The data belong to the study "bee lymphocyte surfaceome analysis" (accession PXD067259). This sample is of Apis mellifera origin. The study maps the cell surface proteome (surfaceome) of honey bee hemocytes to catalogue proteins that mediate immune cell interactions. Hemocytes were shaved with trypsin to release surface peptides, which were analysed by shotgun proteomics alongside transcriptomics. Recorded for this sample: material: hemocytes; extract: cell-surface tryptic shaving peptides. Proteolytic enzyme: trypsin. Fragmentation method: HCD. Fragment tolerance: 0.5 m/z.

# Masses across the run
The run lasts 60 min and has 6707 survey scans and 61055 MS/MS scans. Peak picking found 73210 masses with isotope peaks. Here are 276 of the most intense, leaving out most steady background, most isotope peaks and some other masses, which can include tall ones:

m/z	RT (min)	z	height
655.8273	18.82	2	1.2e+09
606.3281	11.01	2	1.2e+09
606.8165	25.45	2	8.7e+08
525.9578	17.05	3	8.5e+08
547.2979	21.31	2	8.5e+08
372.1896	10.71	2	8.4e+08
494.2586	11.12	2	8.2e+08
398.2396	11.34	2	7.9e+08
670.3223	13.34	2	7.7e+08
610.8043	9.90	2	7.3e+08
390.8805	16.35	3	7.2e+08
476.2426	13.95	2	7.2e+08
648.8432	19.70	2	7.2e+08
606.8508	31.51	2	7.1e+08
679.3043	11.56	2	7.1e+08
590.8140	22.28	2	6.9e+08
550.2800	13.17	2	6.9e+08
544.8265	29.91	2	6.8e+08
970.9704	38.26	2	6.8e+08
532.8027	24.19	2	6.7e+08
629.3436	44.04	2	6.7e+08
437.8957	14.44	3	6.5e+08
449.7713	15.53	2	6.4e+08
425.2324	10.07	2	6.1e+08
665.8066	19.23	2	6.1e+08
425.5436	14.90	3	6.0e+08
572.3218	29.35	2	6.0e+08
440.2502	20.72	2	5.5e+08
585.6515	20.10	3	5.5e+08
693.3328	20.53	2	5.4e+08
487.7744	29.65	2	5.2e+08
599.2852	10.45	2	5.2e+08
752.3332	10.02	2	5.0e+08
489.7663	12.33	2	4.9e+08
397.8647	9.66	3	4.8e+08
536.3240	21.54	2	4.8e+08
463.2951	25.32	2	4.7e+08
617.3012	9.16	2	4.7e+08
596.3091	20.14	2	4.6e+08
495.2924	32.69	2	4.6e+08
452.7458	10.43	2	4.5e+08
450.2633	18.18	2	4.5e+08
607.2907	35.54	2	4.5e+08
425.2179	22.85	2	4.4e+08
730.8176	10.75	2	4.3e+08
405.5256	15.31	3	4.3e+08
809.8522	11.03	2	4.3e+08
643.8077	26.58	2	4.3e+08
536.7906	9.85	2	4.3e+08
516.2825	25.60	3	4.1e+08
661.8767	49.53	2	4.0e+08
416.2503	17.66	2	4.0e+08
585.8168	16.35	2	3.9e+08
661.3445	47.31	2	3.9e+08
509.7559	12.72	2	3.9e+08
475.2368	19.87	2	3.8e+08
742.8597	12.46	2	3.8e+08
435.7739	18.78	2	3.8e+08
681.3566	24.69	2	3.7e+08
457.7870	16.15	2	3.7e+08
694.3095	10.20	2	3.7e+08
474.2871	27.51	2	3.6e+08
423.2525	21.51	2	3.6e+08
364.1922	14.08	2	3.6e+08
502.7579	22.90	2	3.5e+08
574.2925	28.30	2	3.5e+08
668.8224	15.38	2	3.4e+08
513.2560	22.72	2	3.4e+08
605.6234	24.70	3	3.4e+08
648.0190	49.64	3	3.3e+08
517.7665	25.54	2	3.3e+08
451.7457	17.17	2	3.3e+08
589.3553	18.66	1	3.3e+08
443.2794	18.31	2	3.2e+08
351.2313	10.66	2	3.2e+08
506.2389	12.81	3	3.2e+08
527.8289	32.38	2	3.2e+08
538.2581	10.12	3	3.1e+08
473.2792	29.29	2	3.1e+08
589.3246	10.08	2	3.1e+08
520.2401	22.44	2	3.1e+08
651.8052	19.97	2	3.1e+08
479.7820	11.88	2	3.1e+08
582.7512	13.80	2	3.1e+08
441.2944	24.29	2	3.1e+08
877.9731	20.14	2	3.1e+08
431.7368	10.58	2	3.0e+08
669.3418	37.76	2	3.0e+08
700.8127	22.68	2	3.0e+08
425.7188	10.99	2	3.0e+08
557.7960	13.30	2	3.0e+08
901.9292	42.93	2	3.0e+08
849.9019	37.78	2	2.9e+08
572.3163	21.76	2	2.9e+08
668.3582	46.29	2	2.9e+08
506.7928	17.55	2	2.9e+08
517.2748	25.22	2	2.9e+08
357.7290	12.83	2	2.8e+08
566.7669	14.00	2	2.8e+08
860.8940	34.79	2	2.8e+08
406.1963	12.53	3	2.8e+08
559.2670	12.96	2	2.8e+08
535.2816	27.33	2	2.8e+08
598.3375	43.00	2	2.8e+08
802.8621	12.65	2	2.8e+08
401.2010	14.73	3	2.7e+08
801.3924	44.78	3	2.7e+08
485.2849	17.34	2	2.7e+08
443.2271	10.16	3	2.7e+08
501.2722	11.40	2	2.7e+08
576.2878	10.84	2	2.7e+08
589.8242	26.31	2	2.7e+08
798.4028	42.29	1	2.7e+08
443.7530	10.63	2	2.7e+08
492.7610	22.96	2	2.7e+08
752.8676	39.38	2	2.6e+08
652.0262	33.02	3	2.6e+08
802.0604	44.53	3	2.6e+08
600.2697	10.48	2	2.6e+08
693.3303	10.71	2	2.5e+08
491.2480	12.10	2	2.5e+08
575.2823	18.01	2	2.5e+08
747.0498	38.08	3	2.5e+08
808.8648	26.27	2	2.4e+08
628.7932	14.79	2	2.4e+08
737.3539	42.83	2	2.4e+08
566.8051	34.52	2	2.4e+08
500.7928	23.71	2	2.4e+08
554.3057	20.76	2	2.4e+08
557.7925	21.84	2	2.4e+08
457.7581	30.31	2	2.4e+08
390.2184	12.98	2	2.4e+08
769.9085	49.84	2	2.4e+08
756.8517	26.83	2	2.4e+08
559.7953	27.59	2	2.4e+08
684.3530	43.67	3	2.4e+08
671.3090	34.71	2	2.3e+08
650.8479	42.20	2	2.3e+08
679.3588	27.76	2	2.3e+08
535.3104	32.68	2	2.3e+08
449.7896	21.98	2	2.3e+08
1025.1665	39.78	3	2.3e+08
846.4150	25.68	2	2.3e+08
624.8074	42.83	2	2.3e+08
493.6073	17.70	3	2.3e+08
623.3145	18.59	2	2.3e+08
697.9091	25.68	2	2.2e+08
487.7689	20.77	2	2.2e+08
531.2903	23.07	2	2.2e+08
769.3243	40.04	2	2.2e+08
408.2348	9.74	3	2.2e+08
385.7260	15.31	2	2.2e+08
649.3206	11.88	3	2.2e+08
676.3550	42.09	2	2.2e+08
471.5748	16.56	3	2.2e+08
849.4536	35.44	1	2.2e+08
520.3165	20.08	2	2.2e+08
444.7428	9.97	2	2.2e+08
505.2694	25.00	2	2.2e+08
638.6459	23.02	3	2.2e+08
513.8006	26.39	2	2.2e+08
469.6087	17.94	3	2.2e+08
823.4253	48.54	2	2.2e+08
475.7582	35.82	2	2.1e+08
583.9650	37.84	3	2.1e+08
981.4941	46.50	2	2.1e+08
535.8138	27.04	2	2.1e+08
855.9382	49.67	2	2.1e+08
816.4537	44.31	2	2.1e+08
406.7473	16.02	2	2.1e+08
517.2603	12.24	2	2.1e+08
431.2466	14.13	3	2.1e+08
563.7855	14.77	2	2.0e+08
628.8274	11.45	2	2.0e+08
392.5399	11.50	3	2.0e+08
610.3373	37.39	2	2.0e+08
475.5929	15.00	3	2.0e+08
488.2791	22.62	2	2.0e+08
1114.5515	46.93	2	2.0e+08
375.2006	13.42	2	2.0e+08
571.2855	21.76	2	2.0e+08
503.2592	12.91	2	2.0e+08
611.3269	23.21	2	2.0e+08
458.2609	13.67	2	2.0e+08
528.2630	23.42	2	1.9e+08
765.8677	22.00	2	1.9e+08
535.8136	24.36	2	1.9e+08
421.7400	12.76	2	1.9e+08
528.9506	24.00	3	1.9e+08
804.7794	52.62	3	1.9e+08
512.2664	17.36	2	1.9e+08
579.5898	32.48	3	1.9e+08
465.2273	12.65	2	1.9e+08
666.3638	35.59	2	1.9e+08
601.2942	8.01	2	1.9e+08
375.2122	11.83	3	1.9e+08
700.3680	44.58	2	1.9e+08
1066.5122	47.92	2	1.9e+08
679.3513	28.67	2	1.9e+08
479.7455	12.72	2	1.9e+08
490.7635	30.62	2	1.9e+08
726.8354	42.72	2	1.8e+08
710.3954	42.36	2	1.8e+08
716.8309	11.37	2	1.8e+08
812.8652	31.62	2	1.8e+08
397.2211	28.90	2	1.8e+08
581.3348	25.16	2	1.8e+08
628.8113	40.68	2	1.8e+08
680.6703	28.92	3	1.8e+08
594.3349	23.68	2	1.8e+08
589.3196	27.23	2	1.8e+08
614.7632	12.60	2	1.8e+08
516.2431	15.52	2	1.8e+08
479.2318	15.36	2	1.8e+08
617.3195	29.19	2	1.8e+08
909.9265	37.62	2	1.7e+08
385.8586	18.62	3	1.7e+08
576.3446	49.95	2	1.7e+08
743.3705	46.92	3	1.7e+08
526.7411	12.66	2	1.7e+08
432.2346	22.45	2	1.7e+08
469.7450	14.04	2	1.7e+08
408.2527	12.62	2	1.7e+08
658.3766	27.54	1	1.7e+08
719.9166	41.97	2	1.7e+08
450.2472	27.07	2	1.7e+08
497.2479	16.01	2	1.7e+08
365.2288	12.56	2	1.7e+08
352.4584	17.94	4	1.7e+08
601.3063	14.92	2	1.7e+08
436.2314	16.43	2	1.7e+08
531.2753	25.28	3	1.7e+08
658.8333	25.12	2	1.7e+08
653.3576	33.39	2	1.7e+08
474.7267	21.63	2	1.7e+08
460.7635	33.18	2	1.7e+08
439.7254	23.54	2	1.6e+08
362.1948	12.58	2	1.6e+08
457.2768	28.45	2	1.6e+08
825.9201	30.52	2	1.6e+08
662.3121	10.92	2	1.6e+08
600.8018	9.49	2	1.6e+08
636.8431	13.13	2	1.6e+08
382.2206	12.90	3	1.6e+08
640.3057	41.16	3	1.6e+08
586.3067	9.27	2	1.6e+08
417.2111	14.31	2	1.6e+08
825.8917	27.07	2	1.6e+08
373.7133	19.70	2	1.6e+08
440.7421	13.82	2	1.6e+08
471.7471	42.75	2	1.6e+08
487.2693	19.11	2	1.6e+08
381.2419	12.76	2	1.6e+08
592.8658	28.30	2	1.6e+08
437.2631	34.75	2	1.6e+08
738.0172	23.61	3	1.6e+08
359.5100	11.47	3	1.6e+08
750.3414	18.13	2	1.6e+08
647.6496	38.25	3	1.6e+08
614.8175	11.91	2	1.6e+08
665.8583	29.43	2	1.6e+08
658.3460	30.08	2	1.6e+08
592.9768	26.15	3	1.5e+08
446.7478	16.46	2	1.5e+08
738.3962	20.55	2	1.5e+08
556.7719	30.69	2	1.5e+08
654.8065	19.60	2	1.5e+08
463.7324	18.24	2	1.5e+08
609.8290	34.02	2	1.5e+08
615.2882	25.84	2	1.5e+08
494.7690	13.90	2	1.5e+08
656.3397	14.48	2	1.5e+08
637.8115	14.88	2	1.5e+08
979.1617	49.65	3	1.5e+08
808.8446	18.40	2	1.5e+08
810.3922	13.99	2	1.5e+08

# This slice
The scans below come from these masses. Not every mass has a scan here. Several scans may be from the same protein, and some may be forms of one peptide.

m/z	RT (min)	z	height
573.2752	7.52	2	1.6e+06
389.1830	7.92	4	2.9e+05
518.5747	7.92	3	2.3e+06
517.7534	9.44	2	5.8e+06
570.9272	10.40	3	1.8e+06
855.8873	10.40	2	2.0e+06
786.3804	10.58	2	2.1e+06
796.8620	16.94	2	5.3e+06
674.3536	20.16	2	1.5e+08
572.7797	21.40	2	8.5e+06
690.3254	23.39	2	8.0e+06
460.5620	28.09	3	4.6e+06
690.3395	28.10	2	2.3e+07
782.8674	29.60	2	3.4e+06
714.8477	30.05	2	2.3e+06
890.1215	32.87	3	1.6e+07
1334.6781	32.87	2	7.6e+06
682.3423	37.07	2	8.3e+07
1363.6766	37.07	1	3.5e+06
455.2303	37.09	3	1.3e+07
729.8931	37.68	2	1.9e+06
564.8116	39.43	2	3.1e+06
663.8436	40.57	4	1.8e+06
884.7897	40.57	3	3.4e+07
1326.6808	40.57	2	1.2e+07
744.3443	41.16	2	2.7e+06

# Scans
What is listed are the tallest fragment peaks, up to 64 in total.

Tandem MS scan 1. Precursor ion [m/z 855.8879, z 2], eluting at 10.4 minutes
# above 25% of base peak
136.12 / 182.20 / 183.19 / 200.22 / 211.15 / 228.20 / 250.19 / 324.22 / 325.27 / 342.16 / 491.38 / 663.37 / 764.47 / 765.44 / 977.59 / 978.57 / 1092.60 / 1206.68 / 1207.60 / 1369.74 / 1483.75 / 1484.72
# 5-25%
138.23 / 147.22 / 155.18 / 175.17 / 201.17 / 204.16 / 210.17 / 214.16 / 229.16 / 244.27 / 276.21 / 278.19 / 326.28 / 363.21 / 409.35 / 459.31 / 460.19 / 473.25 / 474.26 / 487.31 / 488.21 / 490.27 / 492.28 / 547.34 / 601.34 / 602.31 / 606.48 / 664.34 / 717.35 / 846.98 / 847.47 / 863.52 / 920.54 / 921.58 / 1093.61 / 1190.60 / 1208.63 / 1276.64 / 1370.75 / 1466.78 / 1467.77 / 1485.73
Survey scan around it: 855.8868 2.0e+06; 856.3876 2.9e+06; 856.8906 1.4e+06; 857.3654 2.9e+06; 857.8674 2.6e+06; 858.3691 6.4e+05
Rank 1: QVNYNDGGVTGDQSTR - secure
From: Chromodomain-helicase-DNA-binding protein Mi-2 homolog isoform X1 (552031, A0A7M7IIL5)
Fragment annotation: immonium Y (136.12); y1 (175.17); a2 (200.22); b2-18 (210.17); b2-17 (211.15); b2 (228.20); y2 (276.21); b3-18 (324.22); b3-17 (325.27); b3 (342.16); y3 (363.21); y4-18 (473.25); y4-17 (474.26); b4-18 (487.31); b4-17 (488.21); y4 (491.38); y4 M+1 (492.28); b5-18 (601.34); y5 (606.48); y6 (663.37); y6 M+1 (664.34); b6-17 (717.35); y7 (764.47); y7 M+1 (765.44); precursor-18(2+) (846.98); y8 (863.52); y9 (920.54); y9 M+1 (921.58); y10 (977.59); y10 M+1 (978.57); y11 (1092.60); y11 M+1 (1093.61); y12 (1206.68); y12 M+1 (1207.60); y13 (1369.74); y13 M+1 (1370.75); y14-17 (1466.78); y14-17 M+1 (1467.77); y14 (1483.75); y14 M+1 (1484.72)

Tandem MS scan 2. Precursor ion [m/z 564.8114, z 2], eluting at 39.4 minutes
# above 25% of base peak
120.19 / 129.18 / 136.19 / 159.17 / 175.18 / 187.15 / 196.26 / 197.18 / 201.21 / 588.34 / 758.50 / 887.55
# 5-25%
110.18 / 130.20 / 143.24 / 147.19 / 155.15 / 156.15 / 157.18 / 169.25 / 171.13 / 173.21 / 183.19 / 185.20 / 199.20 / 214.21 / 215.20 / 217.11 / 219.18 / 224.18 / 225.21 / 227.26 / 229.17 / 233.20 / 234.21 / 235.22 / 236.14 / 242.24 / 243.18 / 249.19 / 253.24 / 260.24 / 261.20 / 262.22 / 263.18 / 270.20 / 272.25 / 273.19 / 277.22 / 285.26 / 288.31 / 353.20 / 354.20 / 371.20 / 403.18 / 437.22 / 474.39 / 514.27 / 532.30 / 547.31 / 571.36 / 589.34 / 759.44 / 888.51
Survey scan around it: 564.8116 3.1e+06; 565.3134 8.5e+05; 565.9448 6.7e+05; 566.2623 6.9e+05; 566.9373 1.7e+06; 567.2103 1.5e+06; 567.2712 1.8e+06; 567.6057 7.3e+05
Rank 1: QLEGLNWLR - secure
From: Chromodomain-helicase-DNA-binding protein Mi-2 homolog isoform X1 (552031, A0A7M7IIL5)
Fragment annotation: y1-18 (157.18); immonium W (159.17); y1 (175.18); a2 (214.21); b2-18 (224.18); b2 (242.24); y2-18 (270.20); y2 (288.31); b3-18 (353.20); b3-17 (354.20); b3 (371.20); y3 (474.39); y4-17 (571.36); y4 (588.34); y4 M+1 (589.34); y6 (758.50); y6 M+1 (759.44); y7 (887.55); y7 M+1 (888.51)

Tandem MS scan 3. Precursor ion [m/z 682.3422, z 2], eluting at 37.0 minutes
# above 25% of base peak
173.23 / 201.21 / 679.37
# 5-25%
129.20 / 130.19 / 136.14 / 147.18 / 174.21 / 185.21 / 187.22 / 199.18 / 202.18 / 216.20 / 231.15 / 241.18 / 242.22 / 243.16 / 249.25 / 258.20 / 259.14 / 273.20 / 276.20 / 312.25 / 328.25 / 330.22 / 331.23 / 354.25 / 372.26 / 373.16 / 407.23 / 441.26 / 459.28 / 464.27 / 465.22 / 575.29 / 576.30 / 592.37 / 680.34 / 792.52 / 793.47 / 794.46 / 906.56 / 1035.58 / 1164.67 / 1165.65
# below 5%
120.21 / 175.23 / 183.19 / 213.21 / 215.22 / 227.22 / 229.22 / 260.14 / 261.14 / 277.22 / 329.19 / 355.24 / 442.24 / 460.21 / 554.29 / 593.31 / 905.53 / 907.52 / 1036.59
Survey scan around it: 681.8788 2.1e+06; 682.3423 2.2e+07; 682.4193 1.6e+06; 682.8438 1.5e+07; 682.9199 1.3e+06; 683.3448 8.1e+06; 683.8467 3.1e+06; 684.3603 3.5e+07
Rank 1: SIEELISQGMEK - secure
From: Large ribosomal subunit protein P2 (725884, A0A7M7G7A1)
Fragment annotation: y1-18 (129.20); y1 (147.18); a2 (173.23); b2-18 (183.19); b2 (201.21); y2-18 (258.20); y2-17 (259.14); y2 (276.20); b3-18 (312.25); b3 (330.22); y3 (407.23); b4-18 (441.26); b4 (459.28); b4 M+1 (460.21); y4 (464.27); b5-18 (554.29); y5-17 (575.29); y5 (592.37); y6 (679.37); y7 (792.52); y8 (905.53)

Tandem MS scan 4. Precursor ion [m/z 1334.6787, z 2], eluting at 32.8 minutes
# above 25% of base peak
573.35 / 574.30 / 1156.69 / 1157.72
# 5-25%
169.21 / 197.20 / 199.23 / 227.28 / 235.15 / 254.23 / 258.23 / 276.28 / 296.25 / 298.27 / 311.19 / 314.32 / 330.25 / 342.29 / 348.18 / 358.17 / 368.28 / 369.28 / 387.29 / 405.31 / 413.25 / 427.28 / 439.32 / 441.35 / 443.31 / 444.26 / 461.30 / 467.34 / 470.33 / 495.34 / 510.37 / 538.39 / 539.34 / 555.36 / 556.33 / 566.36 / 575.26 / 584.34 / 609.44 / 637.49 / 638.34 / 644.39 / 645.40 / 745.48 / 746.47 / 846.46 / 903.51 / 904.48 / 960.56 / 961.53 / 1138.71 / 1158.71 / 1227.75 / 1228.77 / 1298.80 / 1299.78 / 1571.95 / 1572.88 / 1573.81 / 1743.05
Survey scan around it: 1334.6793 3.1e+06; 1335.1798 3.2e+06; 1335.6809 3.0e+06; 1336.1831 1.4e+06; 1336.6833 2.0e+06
Rank 1: LLSM[+15.9949]PVGGGVAVSADAAPVGGTTAPAEEK - secure
From: Large ribosomal subunit protein P2 (725884, A0A7M7G7A1)
Fragment annotation: a2 (199.23); b2 (227.28); y2-18 (258.23); y2 (276.28); b3-18 (296.25); b3 (314.32); y3-18 (387.29); y3 (405.31); b4-18 (443.31); b4 (461.30); y5-18 (555.36); y5 (573.35); y5 M+1 (574.30); y6 (644.39); y6 M+1 (645.40); y7 (745.48); y8 (846.46); y9 (903.51); y10 (960.56); y10 M+1 (961.53); y12-18 (1138.71); y12 (1156.69); y13 (1227.75); y14 (1298.80); y17 (1571.95)

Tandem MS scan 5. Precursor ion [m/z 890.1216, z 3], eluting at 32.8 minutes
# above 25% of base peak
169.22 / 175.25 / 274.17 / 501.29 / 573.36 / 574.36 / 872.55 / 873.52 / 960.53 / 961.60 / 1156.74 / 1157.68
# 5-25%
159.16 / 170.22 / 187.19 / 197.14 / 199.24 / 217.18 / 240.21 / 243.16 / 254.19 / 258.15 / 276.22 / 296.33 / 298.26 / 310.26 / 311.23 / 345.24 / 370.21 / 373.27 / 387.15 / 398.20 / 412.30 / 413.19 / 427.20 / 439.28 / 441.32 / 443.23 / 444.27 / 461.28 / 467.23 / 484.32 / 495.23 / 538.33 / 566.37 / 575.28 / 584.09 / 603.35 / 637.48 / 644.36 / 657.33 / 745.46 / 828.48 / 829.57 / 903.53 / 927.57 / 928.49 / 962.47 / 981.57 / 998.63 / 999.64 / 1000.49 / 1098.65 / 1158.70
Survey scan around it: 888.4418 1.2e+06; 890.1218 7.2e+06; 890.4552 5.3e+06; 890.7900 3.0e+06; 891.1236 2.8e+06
The same neutral mass as scan 4, in a different charge state and at about the same time. Shared peaks include that scan's b4, y2, y5, y6, y7, y9, y10 and y12.
Rank 1: LLSM[+15.9949]PVGGGVAVSADAAPVGGTTAPAEEK - probable
From: Large ribosomal subunit protein P2 (725884, A0A7M7G7A1)
Fragment annotation: a2 (199.24); y2 (276.22); y7(2+) (373.27); b4 (461.28); y5 (573.36); y5 M+1 (574.36); y6 (644.36); b6 (657.33); y7 (745.46); b9 (828.48); y9 (903.53); b10 (927.57); b10 M+1 (928.49); y10 (960.53); y10 M+1 (961.60); b11 (998.63); y12 (1156.74); y12 M+1 (1157.68)

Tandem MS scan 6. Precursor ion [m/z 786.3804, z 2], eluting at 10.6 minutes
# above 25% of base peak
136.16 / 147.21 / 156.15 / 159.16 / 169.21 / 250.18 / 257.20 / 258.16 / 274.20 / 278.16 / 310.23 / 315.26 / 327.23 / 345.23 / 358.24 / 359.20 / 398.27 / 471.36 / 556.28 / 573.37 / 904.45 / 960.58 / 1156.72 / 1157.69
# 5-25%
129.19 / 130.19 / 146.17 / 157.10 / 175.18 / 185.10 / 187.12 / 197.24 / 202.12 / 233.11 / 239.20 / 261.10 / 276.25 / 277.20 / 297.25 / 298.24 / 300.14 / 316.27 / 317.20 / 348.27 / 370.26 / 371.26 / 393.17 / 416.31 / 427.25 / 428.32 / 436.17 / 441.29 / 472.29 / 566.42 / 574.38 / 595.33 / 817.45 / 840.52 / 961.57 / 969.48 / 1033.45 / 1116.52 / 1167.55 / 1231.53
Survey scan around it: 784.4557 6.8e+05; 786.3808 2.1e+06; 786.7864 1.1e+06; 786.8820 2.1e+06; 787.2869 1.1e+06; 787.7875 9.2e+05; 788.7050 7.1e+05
Against scan 4, this peptide measures about 1096.60 Da lighter. Recurring here: that scan's y2, y5, y10 and y12.
Rank 1: SADAAPVGGTTAPAEEK - secure
From: Large ribosomal subunit protein P2 (725884, A0A7M7G7A1)
Fragment annotation: y1-18 (129.19); y1 (147.21); b2 (159.16); b3 (274.20); y2 (276.25); b4-18 (327.23); b4 (345.23); b5-18 (398.27); b5 (416.31); y5 (573.37); y5 M+1 (574.38); y10 (960.58); y10 M+1 (961.57); y12 (1156.72); y12 M+1 (1157.69); b14 (1167.55)

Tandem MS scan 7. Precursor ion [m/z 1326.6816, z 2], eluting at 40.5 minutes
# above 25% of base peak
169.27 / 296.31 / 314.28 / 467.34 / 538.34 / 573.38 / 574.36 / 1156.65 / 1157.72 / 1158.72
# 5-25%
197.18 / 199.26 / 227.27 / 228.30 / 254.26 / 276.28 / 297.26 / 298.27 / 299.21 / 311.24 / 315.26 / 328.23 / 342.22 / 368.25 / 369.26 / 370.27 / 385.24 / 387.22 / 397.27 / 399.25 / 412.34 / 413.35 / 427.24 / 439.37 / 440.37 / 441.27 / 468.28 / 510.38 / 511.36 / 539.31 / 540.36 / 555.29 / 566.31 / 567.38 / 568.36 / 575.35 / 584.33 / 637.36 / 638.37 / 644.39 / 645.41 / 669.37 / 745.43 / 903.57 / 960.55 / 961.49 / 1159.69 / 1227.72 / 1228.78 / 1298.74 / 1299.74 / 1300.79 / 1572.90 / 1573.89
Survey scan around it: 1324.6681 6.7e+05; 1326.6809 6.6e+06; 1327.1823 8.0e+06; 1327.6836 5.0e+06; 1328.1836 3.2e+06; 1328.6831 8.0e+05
Relative to scan 4, the neutral mass is about 15.99 Da lighter. The peaks in common include that scan's y5, y6, y7, y9, y10, y12, y13 and y14.
Rank 1: LLSMPVGGGVAVSADAAPVGGTTAPAEEK - probable
From: Large ribosomal subunit protein P2 (725884, A0A7M7G7A1)
Fragment annotation: a2 (199.26); b2 (227.27); y2 (276.28); b3-18 (296.31); b3 (314.28); y3-18 (387.22); b4-18 (427.24); y5 (573.38); y5 M+1 (574.36); y6 (644.39); y7 (745.43); y9 (903.57); y10 (960.55); y12 (1156.65); y13 (1227.72); y14 (1298.74)

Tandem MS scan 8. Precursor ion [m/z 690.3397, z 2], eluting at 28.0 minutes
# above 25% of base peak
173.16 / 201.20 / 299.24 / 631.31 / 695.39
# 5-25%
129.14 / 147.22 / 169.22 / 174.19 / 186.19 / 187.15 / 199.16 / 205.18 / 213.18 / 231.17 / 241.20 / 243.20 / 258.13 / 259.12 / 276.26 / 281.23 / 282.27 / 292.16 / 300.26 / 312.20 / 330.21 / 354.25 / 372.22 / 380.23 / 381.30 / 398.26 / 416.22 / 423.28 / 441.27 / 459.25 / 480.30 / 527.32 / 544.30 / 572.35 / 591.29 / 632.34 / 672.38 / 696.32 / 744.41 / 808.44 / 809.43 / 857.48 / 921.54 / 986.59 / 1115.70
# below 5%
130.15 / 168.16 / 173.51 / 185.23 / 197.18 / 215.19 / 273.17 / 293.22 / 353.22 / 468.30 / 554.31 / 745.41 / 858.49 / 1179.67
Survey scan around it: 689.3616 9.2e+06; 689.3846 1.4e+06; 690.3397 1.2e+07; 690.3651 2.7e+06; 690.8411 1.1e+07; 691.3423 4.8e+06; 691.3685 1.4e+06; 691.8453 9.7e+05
Compared with scan 3, the neutral mass is about 15.99 Da heavier. Shared peaks include scan 3's b2, b3, b4, y1 and y2. Shifted by that mass: scan 3's y3 to 423.28, y4 to 480.30, y6 to 695.39, y7 to 808.44, y8 to 921.54.
Rank 1: SIEELISQGM[+15.9949]EK - secure
From: Large ribosomal subunit protein P2 (725884, A0A7M7G7A1)
Fragment annotation: y1-18 (129.14); y1 (147.22); a2 (173.16); b2 (201.20); y2-18 (258.13); y2-17 (259.12); y2 (276.26); b3-18 (312.20); b3 (330.21); y3 (423.28); b4-18 (441.27); b4 (459.25); y4 (480.30); a5 (544.30); b5-18 (554.31); b5 (572.35); y5-17 (591.29); y6 (695.39); y6 M+1 (696.32); y7 (808.44); y7 M+1 (809.43); y8 (921.54); y10 (1179.67)

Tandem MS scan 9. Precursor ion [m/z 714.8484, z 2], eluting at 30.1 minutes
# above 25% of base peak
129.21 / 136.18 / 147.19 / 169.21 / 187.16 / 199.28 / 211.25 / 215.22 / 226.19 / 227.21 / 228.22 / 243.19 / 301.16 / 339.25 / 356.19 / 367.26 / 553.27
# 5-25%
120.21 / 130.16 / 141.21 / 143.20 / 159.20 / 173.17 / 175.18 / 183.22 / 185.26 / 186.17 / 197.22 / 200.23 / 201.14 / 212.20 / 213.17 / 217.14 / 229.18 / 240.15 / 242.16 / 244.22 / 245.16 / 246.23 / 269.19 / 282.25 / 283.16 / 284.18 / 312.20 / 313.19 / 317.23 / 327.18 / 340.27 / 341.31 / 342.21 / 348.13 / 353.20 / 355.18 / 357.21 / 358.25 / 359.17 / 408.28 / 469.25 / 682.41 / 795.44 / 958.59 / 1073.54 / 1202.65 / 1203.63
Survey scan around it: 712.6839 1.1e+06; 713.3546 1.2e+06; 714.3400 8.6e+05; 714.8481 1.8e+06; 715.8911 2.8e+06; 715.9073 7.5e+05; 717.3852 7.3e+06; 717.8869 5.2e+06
Rank 1: ILEDYLEGEGYK - secure
From: Chromodomain-helicase-DNA-binding protein Mi-2 homolog isoform X1 (552031, A0A7M7IIL5)
Fragment annotation: y1-18 (129.21); immonium Y (136.18); y1 (147.19); a2 (199.28); b2 (227.21); b3 (356.19); y3 (367.26); y5 (553.27); y6 (682.41); y7 (795.44); y8 (958.59); y9 (1073.54); y10 (1202.65); y10 M+1 (1203.63)

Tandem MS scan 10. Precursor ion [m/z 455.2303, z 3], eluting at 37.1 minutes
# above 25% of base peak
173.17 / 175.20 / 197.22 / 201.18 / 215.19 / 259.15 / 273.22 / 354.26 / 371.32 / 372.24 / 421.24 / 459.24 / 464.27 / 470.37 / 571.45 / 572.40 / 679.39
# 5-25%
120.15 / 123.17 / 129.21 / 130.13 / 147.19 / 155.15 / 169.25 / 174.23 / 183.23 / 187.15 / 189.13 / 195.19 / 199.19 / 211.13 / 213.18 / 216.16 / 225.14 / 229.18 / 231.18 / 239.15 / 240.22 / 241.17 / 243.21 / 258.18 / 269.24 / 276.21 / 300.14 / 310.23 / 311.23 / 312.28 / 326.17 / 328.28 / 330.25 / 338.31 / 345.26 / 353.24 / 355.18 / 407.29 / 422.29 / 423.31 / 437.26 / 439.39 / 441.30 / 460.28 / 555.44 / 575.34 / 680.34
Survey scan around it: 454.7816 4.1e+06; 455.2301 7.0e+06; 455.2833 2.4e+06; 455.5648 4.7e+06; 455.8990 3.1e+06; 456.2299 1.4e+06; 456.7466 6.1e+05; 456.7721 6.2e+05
The same neutral mass as scan 3, in a different charge state and at about the same time. Shared peaks include that scan's b2, b3, b4, y1, y2, y3, y4 and y6.
Rank 1: SIEELISQGMEK - secure
From: Large ribosomal subunit protein P2 (725884, A0A7M7G7A1)
Fragment annotation: y1-18 (129.21); y1 (147.19); a2 (173.17); b2 (201.18); y2-18 (258.18); y2 (276.21); b3 (330.25); y3 (407.29); b4-18 (441.30); b4 (459.24); b4 M+1 (460.28); y4 (464.27); b9-18(2+) (470.37); y5-17 (575.34); y6 (679.39); y6 M+1 (680.34)

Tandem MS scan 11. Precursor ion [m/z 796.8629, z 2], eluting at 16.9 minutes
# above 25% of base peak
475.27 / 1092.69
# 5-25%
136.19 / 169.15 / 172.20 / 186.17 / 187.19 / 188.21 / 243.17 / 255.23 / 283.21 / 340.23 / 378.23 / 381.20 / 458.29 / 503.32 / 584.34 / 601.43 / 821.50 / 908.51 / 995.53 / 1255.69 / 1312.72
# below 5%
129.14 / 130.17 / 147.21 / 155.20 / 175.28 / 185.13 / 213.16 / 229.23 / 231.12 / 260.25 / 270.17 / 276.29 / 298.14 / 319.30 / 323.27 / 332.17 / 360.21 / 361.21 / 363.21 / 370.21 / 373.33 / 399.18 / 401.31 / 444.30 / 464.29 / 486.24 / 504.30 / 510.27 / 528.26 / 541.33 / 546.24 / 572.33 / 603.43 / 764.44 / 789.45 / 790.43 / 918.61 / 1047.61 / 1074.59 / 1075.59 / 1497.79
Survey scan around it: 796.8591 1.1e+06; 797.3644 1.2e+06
Rank 1: EGETEEEADTEIIK - probable
From: Chromodomain-helicase-DNA-binding protein Mi-2 homolog isoform X1 (552031, A0A7M7IIL5)
Fragment annotation: y1-18 (129.14); y1-17 (130.17); y1 (147.21); b2-18 (169.15); y2-17 (243.17); y2 (260.25); b3-18 (298.14); y3 (373.33); b4-18 (399.18); b5-18 (528.26); b5 (546.24); y5 (603.43); y7 (789.45); y7 M+1 (790.43); y8 (918.61); y9 (1047.61)

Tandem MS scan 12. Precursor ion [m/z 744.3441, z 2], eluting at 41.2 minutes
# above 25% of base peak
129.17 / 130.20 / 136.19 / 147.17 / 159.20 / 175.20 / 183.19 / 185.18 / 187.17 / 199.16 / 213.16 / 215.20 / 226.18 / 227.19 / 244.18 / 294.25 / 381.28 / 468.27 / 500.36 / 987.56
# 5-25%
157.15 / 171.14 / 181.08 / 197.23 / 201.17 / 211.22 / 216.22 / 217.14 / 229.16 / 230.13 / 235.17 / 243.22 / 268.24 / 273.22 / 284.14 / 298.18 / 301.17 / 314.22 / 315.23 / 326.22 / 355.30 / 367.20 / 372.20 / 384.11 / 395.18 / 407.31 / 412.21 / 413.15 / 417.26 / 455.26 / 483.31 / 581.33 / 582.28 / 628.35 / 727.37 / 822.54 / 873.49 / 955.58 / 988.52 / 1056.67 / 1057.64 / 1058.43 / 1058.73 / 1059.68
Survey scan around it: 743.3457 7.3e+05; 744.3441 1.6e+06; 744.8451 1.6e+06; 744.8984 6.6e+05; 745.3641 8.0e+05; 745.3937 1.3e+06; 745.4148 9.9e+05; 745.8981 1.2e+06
Rank 1: ENWANEYLSSFK - secure
From: Chromodomain-helicase-DNA-binding protein Mi-2 homolog isoform X1 (552031, A0A7M7IIL5)
Fragment annotation: y1-18 (129.17); immonium Y (136.19); y1 (147.17); immonium W (159.20); b2-18 (226.18); b2 (244.18); y2 (294.25); y3 (381.28); b3-18 (412.21); y4 (468.27); b4-18 (483.31); y5 (581.33); b6-17 (727.37); y7 (873.49); y8 (987.56); y8 M+1 (988.52)

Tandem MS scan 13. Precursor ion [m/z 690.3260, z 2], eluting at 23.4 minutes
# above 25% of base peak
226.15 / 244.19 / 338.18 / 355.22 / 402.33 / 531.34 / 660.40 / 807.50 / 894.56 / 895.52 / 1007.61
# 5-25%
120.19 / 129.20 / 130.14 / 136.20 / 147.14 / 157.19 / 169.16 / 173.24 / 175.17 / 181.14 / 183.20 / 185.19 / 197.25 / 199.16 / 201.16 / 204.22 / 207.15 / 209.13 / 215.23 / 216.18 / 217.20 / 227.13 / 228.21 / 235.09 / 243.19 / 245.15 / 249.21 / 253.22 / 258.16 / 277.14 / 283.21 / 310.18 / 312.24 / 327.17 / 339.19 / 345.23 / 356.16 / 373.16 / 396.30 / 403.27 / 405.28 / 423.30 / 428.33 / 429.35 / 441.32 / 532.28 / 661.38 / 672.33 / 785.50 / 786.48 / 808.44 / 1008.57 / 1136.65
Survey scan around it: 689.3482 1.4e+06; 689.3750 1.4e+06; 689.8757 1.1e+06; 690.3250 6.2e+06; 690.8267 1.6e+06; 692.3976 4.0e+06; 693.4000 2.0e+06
Rank 1: ENELSFEEGAVR - secure
From: Chromodomain-helicase-DNA-binding protein Mi-2 homolog isoform X1 (552031, A0A7M7IIL5)
Fragment annotation: immonium F (120.19); y1-18 (157.19); y1 (175.17); b2-18 (226.15); b2 (244.19); b3-18 (355.22); b3 (373.16); y4 (402.33); y4 M+1 (403.27); y5 (531.34); y5 M+1 (532.28); y6 (660.40); y6 M+1 (661.38); y7 (807.50); y7 M+1 (808.44); y8 (894.56); y8 M+1 (895.52); y9 (1007.61); y9 M+1 (1008.57); y10 (1136.65)

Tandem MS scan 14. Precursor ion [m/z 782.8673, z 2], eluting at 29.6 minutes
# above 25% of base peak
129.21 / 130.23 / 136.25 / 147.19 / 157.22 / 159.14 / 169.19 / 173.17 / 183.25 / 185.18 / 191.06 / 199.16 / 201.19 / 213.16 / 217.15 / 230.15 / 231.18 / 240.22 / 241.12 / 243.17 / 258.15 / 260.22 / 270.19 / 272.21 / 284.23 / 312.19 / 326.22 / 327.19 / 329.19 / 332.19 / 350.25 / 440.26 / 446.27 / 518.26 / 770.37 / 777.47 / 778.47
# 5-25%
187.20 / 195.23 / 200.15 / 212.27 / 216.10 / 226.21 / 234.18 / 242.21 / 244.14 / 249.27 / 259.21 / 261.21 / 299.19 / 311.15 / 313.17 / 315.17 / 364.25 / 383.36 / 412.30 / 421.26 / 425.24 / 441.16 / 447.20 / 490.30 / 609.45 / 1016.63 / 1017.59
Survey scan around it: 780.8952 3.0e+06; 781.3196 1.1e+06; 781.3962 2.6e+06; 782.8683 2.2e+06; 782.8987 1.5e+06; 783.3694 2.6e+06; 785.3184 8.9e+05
Rank 1: QEAENTDPAYWIK - secure
From: Chromodomain-helicase-DNA-binding protein Mi-2 homolog isoform X1 (552031, A0A7M7IIL5)
Fragment annotation: y1-18 (129.21); immonium Y (136.25); y1 (147.19); immonium W (159.14); a2 (230.15); b2-18 (240.22); b2-17 (241.12); b2 (258.15); y2 (260.22); b3-18 (311.15); b3-17 (312.19); b3 (329.19); b4-18 (440.26); y3 (446.27); y3 M+1 (447.20); y4 (609.45); b7-18 (770.37); y6 (777.47); y6 M+1 (778.47)

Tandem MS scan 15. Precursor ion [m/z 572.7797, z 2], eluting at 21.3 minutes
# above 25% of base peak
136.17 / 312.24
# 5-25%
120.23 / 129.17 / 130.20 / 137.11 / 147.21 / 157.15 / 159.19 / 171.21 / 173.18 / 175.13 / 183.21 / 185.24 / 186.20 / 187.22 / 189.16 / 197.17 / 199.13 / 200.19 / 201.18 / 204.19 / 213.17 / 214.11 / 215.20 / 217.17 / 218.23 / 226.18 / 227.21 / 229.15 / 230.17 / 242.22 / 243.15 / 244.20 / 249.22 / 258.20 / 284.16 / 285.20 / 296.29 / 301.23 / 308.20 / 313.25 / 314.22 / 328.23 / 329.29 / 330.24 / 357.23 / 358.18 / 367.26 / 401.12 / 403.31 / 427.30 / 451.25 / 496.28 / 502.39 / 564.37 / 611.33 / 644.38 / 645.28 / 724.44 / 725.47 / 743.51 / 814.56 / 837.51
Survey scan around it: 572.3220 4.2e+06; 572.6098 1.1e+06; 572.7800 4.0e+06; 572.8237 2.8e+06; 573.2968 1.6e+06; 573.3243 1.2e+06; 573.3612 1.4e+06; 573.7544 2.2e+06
Rank 1: unknown

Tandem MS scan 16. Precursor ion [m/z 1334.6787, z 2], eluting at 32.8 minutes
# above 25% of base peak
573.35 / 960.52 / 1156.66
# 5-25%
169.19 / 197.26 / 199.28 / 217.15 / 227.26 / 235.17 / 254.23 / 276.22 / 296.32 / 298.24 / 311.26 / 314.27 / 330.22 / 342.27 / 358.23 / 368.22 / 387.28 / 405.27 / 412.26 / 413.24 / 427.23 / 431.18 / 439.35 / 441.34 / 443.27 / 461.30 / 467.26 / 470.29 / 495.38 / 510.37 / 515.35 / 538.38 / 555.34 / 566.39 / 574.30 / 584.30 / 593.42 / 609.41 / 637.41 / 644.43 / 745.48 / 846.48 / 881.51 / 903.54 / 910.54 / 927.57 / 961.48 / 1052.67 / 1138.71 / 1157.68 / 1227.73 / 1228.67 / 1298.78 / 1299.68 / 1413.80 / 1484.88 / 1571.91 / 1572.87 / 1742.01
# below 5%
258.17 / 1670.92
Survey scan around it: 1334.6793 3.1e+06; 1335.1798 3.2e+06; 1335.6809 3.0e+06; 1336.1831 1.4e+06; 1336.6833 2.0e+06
The same precursor as scan 4 and at about the same time. The peaks in common include that scan's y7, y8, y9, y10, y12, y13, y14 and y17.
Rank 1: LLSM[+15.9949]PVGGGVAVSADAAPVGGTTAPAEEK - secure
From: Large ribosomal subunit protein P2 (725884, A0A7M7G7A1)
Fragment annotation: a2 (199.28); b2 (227.26); y2-18 (258.17); y2 (276.22); b3-18 (296.32); b3 (314.27); y3-18 (387.28); y3 (405.27); b4-18 (443.27); b4 (461.30); y5-18 (555.34); y5 (573.35); y5 M+1 (574.30); y6 (644.43); y7 (745.48); y8 (846.48); y9 (903.54); b10-17 (910.54); b10 (927.57); y10 (960.52); y10 M+1 (961.48); y12-18 (1138.71); y12 (1156.66); y12 M+1 (1157.68); y13 (1227.73); y13 M+1 (1228.67); y14 (1298.78); y14 M+1 (1299.68); y15 (1413.80); y17 (1571.91); y17 M+1 (1572.87); y18 (1670.92); y19 (1742.01)

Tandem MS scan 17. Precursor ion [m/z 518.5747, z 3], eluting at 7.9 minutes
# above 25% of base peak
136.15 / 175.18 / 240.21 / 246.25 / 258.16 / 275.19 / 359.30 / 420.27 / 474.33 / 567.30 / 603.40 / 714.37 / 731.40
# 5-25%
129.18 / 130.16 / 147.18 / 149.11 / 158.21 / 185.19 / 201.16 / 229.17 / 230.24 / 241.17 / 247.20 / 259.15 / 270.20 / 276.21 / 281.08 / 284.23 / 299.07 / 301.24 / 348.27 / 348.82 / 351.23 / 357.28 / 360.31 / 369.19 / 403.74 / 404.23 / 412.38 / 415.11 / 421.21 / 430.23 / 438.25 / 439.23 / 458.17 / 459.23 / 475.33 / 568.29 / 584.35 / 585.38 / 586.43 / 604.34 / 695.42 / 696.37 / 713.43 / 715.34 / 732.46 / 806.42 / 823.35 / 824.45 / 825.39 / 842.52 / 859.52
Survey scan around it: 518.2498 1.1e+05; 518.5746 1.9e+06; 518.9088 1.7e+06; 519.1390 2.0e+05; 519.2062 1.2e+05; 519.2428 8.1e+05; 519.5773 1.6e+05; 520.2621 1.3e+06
Rank 1: HHYEQQQEDIAR - secure
From: Chromodomain-helicase-DNA-binding protein Mi-2 homolog isoform X1 (552031, A0A7M7IIL5)
Fragment annotation: immonium Y (136.15); y1 (175.18); y2-17 (229.17); y2 (246.25); b2 (275.19); b4(2+) (284.23); b5(2+) (348.27); y3 (359.30); y3 M+1 (360.31); b6(2+) (412.38); b3-18 (420.27); y7(2+) (430.23); b3 (438.25); b3 M+1 (439.23); y4 (474.33); y4 M+1 (475.33); b4 (567.30); b4 M+1 (568.29); y5-18 (585.38); y5 (603.40); y5 M+1 (604.34); b5 (695.42); b5 M+1 (696.37); y6-18 (713.43); y6-17 (714.37); y6-17 M+1 (715.34); y6 (731.40); y6 M+1 (732.46); b6-17 (806.42); b6 (823.35); y7 (859.52)

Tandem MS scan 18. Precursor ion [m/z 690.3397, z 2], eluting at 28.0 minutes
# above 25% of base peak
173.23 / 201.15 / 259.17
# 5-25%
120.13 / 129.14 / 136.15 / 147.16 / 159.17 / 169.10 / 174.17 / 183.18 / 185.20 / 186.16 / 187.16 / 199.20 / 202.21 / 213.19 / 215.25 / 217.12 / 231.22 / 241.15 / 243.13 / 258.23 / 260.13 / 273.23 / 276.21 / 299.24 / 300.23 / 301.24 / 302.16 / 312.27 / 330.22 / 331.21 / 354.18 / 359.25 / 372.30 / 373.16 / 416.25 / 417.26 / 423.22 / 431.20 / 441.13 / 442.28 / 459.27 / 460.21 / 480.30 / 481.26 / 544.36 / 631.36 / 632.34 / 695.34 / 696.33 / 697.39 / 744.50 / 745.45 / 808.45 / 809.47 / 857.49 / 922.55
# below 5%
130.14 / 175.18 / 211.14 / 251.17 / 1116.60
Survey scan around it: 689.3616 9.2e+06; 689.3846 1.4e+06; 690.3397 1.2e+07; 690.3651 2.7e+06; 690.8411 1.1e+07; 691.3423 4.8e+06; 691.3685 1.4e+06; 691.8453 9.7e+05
Same precursor as scan 8 and at about the same time. Recurring here: scan 8's b3, b4, y1, y2, y3, y4, y6 and y7.
Rank 1: SIEELISQGM[+15.9949]EK - secure
From: Large ribosomal subunit protein P2 (725884, A0A7M7G7A1)
Fragment annotation: y1-18 (129.14); y1 (147.16); a2 (173.23); b2-18 (183.18); b2 (201.15); y2-18 (258.23); y2-17 (259.17); y2 (276.21); b3-18 (312.27); b3 (330.22); y3 (423.22); a4 (431.20); b4 (459.27); y4 (480.30); a5 (544.36); y6 (695.34); a7 (744.50); y7 (808.45)

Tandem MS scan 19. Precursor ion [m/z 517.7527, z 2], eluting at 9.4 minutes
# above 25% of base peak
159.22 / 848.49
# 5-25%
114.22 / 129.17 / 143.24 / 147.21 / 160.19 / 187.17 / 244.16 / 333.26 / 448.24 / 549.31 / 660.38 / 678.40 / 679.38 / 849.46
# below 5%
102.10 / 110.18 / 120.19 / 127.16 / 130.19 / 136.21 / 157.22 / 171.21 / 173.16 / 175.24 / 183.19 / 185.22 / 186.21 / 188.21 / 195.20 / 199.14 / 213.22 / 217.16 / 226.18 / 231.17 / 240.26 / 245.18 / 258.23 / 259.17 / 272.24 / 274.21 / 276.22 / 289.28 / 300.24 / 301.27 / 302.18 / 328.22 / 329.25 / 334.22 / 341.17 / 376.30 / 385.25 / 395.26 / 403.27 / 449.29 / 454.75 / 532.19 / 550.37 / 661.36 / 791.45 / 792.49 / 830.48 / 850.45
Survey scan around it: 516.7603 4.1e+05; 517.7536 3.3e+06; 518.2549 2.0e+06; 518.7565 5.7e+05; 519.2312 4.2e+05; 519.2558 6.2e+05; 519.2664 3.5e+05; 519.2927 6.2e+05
Rank 1: SVGIETDGEK - secure
From: Large ribosomal subunit protein P2 (725884, A0A7M7G7A1)
Fragment annotation: y1-18 (129.17); y1 (147.21); a2 (159.22); b2 (187.17); b3 (244.16); y2-18 (258.23); y2 (276.22); y3 (333.26); y4 (448.24); y4 M+1 (449.29); y5 (549.31); y5 M+1 (550.37); y6-18 (660.38); y6 (678.40); y6 M+1 (679.38); y7 (791.45); y8-18 (830.48); y8 (848.49); y8 M+1 (849.46)

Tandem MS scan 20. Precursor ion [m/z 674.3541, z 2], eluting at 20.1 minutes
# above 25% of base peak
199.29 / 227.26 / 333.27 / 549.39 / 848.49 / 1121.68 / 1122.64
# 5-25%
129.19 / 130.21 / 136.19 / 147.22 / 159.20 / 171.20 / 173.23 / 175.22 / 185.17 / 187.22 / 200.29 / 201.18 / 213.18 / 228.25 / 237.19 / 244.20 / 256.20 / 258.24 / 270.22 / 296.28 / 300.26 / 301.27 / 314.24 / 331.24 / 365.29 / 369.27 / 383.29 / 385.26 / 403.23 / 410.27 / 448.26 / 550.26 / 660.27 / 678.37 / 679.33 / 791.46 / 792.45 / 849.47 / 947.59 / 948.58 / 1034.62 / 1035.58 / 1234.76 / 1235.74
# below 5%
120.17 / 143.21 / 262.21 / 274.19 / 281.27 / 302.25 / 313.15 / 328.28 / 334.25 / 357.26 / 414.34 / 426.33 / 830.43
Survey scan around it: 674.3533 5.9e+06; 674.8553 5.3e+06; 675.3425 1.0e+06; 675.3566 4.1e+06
Relative to scan 19, this peptide measures about 313.20 Da heavier. The peaks in common include that scan's y1, y3, y4, y5, y6, y7 and y8.
Rank 1: ILSSVGIETDGEK - secure
From: Large ribosomal subunit protein P2 (725884, A0A7M7G7A1)
Fragment annotation: y1-18 (129.19); y1 (147.22); a2 (199.29); b2 (227.26); y2-18 (258.24); b3-18 (296.28); b3 (314.24); y3 (333.27); b4-18 (383.29); y4 (448.26); y5 (549.39); y5 M+1 (550.26); y6-18 (660.27); y6 (678.37); y6 M+1 (679.33); y7 (791.46); y7 M+1 (792.45); y8-18 (830.43); y8 (848.49); y8 M+1 (849.47); y9 (947.59); y9 M+1 (948.58); y10 (1034.62); y10 M+1 (1035.58); y11 (1121.68); y11 M+1 (1122.64); y12 (1234.76); y12 M+1 (1235.74)

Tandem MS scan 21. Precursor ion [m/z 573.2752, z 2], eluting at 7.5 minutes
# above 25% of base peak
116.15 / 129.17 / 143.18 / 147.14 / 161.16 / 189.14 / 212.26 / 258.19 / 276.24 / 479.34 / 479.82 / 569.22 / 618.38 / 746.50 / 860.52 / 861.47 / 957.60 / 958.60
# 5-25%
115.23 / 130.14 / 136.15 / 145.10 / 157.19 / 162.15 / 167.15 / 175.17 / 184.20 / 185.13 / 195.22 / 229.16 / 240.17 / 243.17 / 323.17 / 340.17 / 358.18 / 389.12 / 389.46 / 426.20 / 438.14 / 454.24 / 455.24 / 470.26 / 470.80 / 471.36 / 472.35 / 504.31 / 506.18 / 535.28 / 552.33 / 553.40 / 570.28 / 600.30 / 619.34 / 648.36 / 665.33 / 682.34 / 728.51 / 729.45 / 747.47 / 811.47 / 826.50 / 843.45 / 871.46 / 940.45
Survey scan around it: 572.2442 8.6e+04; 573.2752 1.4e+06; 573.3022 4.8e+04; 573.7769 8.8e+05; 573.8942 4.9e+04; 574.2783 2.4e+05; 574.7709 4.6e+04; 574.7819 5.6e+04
Rank 1: TSPNQNDIEK - secure
From: Large ribosomal subunit protein P2 (725884, A0A7M7G7A1)
Fragment annotation: y1-18 (129.17); y1 (147.14); a2 (161.16); b2 (189.14); a3 or y2-18 (258.19); y2 (276.24); y8(2+) (479.34); y4 (504.31); y5-18 (600.30); y5 (618.38); y5 M+1 (619.34); y6-17 (729.45); y6 (746.50); y6 M+1 (747.47); y7-17 (843.45); y7 (860.52); y7 M+1 (861.47); y8-17 (940.45); y8 (957.60); y8 M+1 (958.60)

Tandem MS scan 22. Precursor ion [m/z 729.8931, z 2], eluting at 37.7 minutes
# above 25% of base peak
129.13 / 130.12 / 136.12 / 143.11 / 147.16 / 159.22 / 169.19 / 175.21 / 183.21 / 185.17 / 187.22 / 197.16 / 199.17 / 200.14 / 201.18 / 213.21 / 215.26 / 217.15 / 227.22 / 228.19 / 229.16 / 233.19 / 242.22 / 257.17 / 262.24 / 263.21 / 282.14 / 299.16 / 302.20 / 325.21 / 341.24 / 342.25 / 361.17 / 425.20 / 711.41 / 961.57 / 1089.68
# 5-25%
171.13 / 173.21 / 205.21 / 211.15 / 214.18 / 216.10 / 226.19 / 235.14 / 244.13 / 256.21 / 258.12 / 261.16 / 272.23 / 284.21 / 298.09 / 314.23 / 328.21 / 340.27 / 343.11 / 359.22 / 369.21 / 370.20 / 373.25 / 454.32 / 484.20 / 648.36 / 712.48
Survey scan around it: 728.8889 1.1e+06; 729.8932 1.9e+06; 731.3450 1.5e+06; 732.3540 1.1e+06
Rank 1: AANIQAEITSVVDK - secure
From: Vacuolar ATPase assembly protein VMA22 (102656291, A0A7M7LMH4)
Fragment annotation: y1-18 (129.13); b2 (143.11); y1 (147.16); y2-18 (244.13); b3 (257.17); y2 (262.24); y3 (361.17); b4 (370.20); y6 (648.36); y9 (961.57); y10 (1089.68)

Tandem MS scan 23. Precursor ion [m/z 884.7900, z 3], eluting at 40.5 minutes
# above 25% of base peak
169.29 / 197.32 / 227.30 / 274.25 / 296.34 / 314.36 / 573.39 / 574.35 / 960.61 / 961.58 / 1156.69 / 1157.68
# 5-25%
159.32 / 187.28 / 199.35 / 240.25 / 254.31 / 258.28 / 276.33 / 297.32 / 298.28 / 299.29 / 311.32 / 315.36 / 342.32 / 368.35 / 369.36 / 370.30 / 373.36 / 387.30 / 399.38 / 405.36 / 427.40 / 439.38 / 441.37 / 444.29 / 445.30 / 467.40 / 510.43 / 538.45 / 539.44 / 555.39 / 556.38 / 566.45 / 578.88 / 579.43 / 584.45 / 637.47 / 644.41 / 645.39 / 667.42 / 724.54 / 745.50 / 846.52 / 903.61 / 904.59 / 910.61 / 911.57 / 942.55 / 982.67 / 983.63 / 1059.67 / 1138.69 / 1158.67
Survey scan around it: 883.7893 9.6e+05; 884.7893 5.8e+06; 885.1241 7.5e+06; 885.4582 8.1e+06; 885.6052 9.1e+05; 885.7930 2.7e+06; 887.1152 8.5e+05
Same neutral mass as scan 7, in a different charge state and at about the same time. Recurring here: that scan's b3, y2, y5, y6, y7, y9, y10 and y12.
Rank 1: LLSMPVGGGVAVSADAAPVGGTTAPAEEK - secure
From: Large ribosomal subunit protein P2 (725884, A0A7M7G7A1)
Fragment annotation: a2 (199.35); b2 (227.30); y2-18 (258.28); y2 (276.33); b3-18 (296.34); b3 (314.36); y7(2+) (373.36); y3-18 (387.30); y3 (405.36); b4-18 (427.40); b4 (445.30); y5-18 (555.39); y5 (573.39); y5 M+1 (574.35); y12(2+) (578.88); y6 (644.41); y6 M+1 (645.39); y7 (745.50); y8 (846.52); y9 (903.61); y9 M+1 (904.59); b10 (911.57); y10-18 (942.55); y10 (960.61); y10 M+1 (961.58); b11 (982.67); b11 M+1 (983.63); y11 (1059.67); y12-18 (1138.69); y12 (1156.69); y12 M+1 (1157.68)

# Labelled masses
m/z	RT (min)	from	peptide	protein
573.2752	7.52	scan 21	TSPNQNDIEK	Large ribosomal subunit protein P2 (A0A7M7G7A1)
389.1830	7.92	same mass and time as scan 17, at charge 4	HHYEQQQEDIAR	Chromodomain-helicase-DNA-binding protein Mi-2 homolog isoform X1 (A0A7M7IIL5)
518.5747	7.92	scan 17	HHYEQQQEDIAR	Chromodomain-helicase-DNA-binding protein Mi-2 homolog isoform X1 (A0A7M7IIL5)
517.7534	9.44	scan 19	SVGIETDGEK	Large ribosomal subunit protein P2 (A0A7M7G7A1)
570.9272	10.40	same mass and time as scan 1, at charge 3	QVNYNDGGVTGDQSTR	Chromodomain-helicase-DNA-binding protein Mi-2 homolog isoform X1 (A0A7M7IIL5)
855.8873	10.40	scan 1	QVNYNDGGVTGDQSTR	Chromodomain-helicase-DNA-binding protein Mi-2 homolog isoform X1 (A0A7M7IIL5)
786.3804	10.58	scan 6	SADAAPVGGTTAPAEEK	Large ribosomal subunit protein P2 (A0A7M7G7A1)
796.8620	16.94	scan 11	EGETEEEADTEIIK	Chromodomain-helicase-DNA-binding protein Mi-2 homolog isoform X1 (A0A7M7IIL5)
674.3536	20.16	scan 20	ILSSVGIETDGEK	Large ribosomal subunit protein P2 (A0A7M7G7A1)
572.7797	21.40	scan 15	unlabelled	-
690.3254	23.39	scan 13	ENELSFEEGAVR	Chromodomain-helicase-DNA-binding protein Mi-2 homolog isoform X1 (A0A7M7IIL5)
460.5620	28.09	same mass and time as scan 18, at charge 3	SIEELISQGM[+15.9949]EK	Large ribosomal subunit protein P2 (A0A7M7G7A1)
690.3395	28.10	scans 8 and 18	SIEELISQGM[+15.9949]EK	Large ribosomal subunit protein P2 (A0A7M7G7A1)
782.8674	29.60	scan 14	QEAENTDPAYWIK	Chromodomain-helicase-DNA-binding protein Mi-2 homolog isoform X1 (A0A7M7IIL5)
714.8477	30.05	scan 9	ILEDYLEGEGYK	Chromodomain-helicase-DNA-binding protein Mi-2 homolog isoform X1 (A0A7M7IIL5)
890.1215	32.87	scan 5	LLSM[+15.9949]PVGGGVAVSADAAPVGGTTAPAEEK	Large ribosomal subunit protein P2 (A0A7M7G7A1)
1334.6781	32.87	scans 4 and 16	LLSM[+15.9949]PVGGGVAVSADAAPVGGTTAPAEEK	Large ribosomal subunit protein P2 (A0A7M7G7A1)
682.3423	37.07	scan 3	SIEELISQGMEK	Large ribosomal subunit protein P2 (A0A7M7G7A1)
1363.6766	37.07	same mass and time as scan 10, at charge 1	SIEELISQGMEK	Large ribosomal subunit protein P2 (A0A7M7G7A1)
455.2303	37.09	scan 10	SIEELISQGMEK	Large ribosomal subunit protein P2 (A0A7M7G7A1)
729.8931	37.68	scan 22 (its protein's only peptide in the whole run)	AANIQAEITSVVDK	Vacuolar ATPase assembly protein VMA22 (A0A7M7LMH4) (rests on one peptide)
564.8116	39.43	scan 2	QLEGLNWLR	Chromodomain-helicase-DNA-binding protein Mi-2 homolog isoform X1 (A0A7M7IIL5)
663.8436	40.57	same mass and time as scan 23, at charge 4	LLSMPVGGGVAVSADAAPVGGTTAPAEEK	Large ribosomal subunit protein P2 (A0A7M7G7A1)
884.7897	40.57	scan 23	LLSMPVGGGVAVSADAAPVGGTTAPAEEK	Large ribosomal subunit protein P2 (A0A7M7G7A1)
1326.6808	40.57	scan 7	LLSMPVGGGVAVSADAAPVGGTTAPAEEK	Large ribosomal subunit protein P2 (A0A7M7G7A1)
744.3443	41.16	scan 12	ENWANEYLSSFK	Chromodomain-helicase-DNA-binding protein Mi-2 homolog isoform X1 (A0A7M7IIL5)

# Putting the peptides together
- Scans 1, 2, 9, 11, 12, 13, 14 and 17: 8 peptides of Chromodomain-helicase-DNA-binding protein Mi-2 homolog isoform X1 (552031, A0A7M7IIL5). These scans cover residues 727-735, 815-826, 1076-1087, 1255-1266, 1274-1300, 1304-1315 and 1326-1341 of its 1977 residues.
- Scans 3, 4, 5, 6, 7, 8, 10, 16, 18, 19, 20, 21 and 23: 6 peptides of Large ribosomal subunit protein P2 (725884, A0A7M7G7A1). These scans cover residues 16-38 and 50-90 of its 114 residues.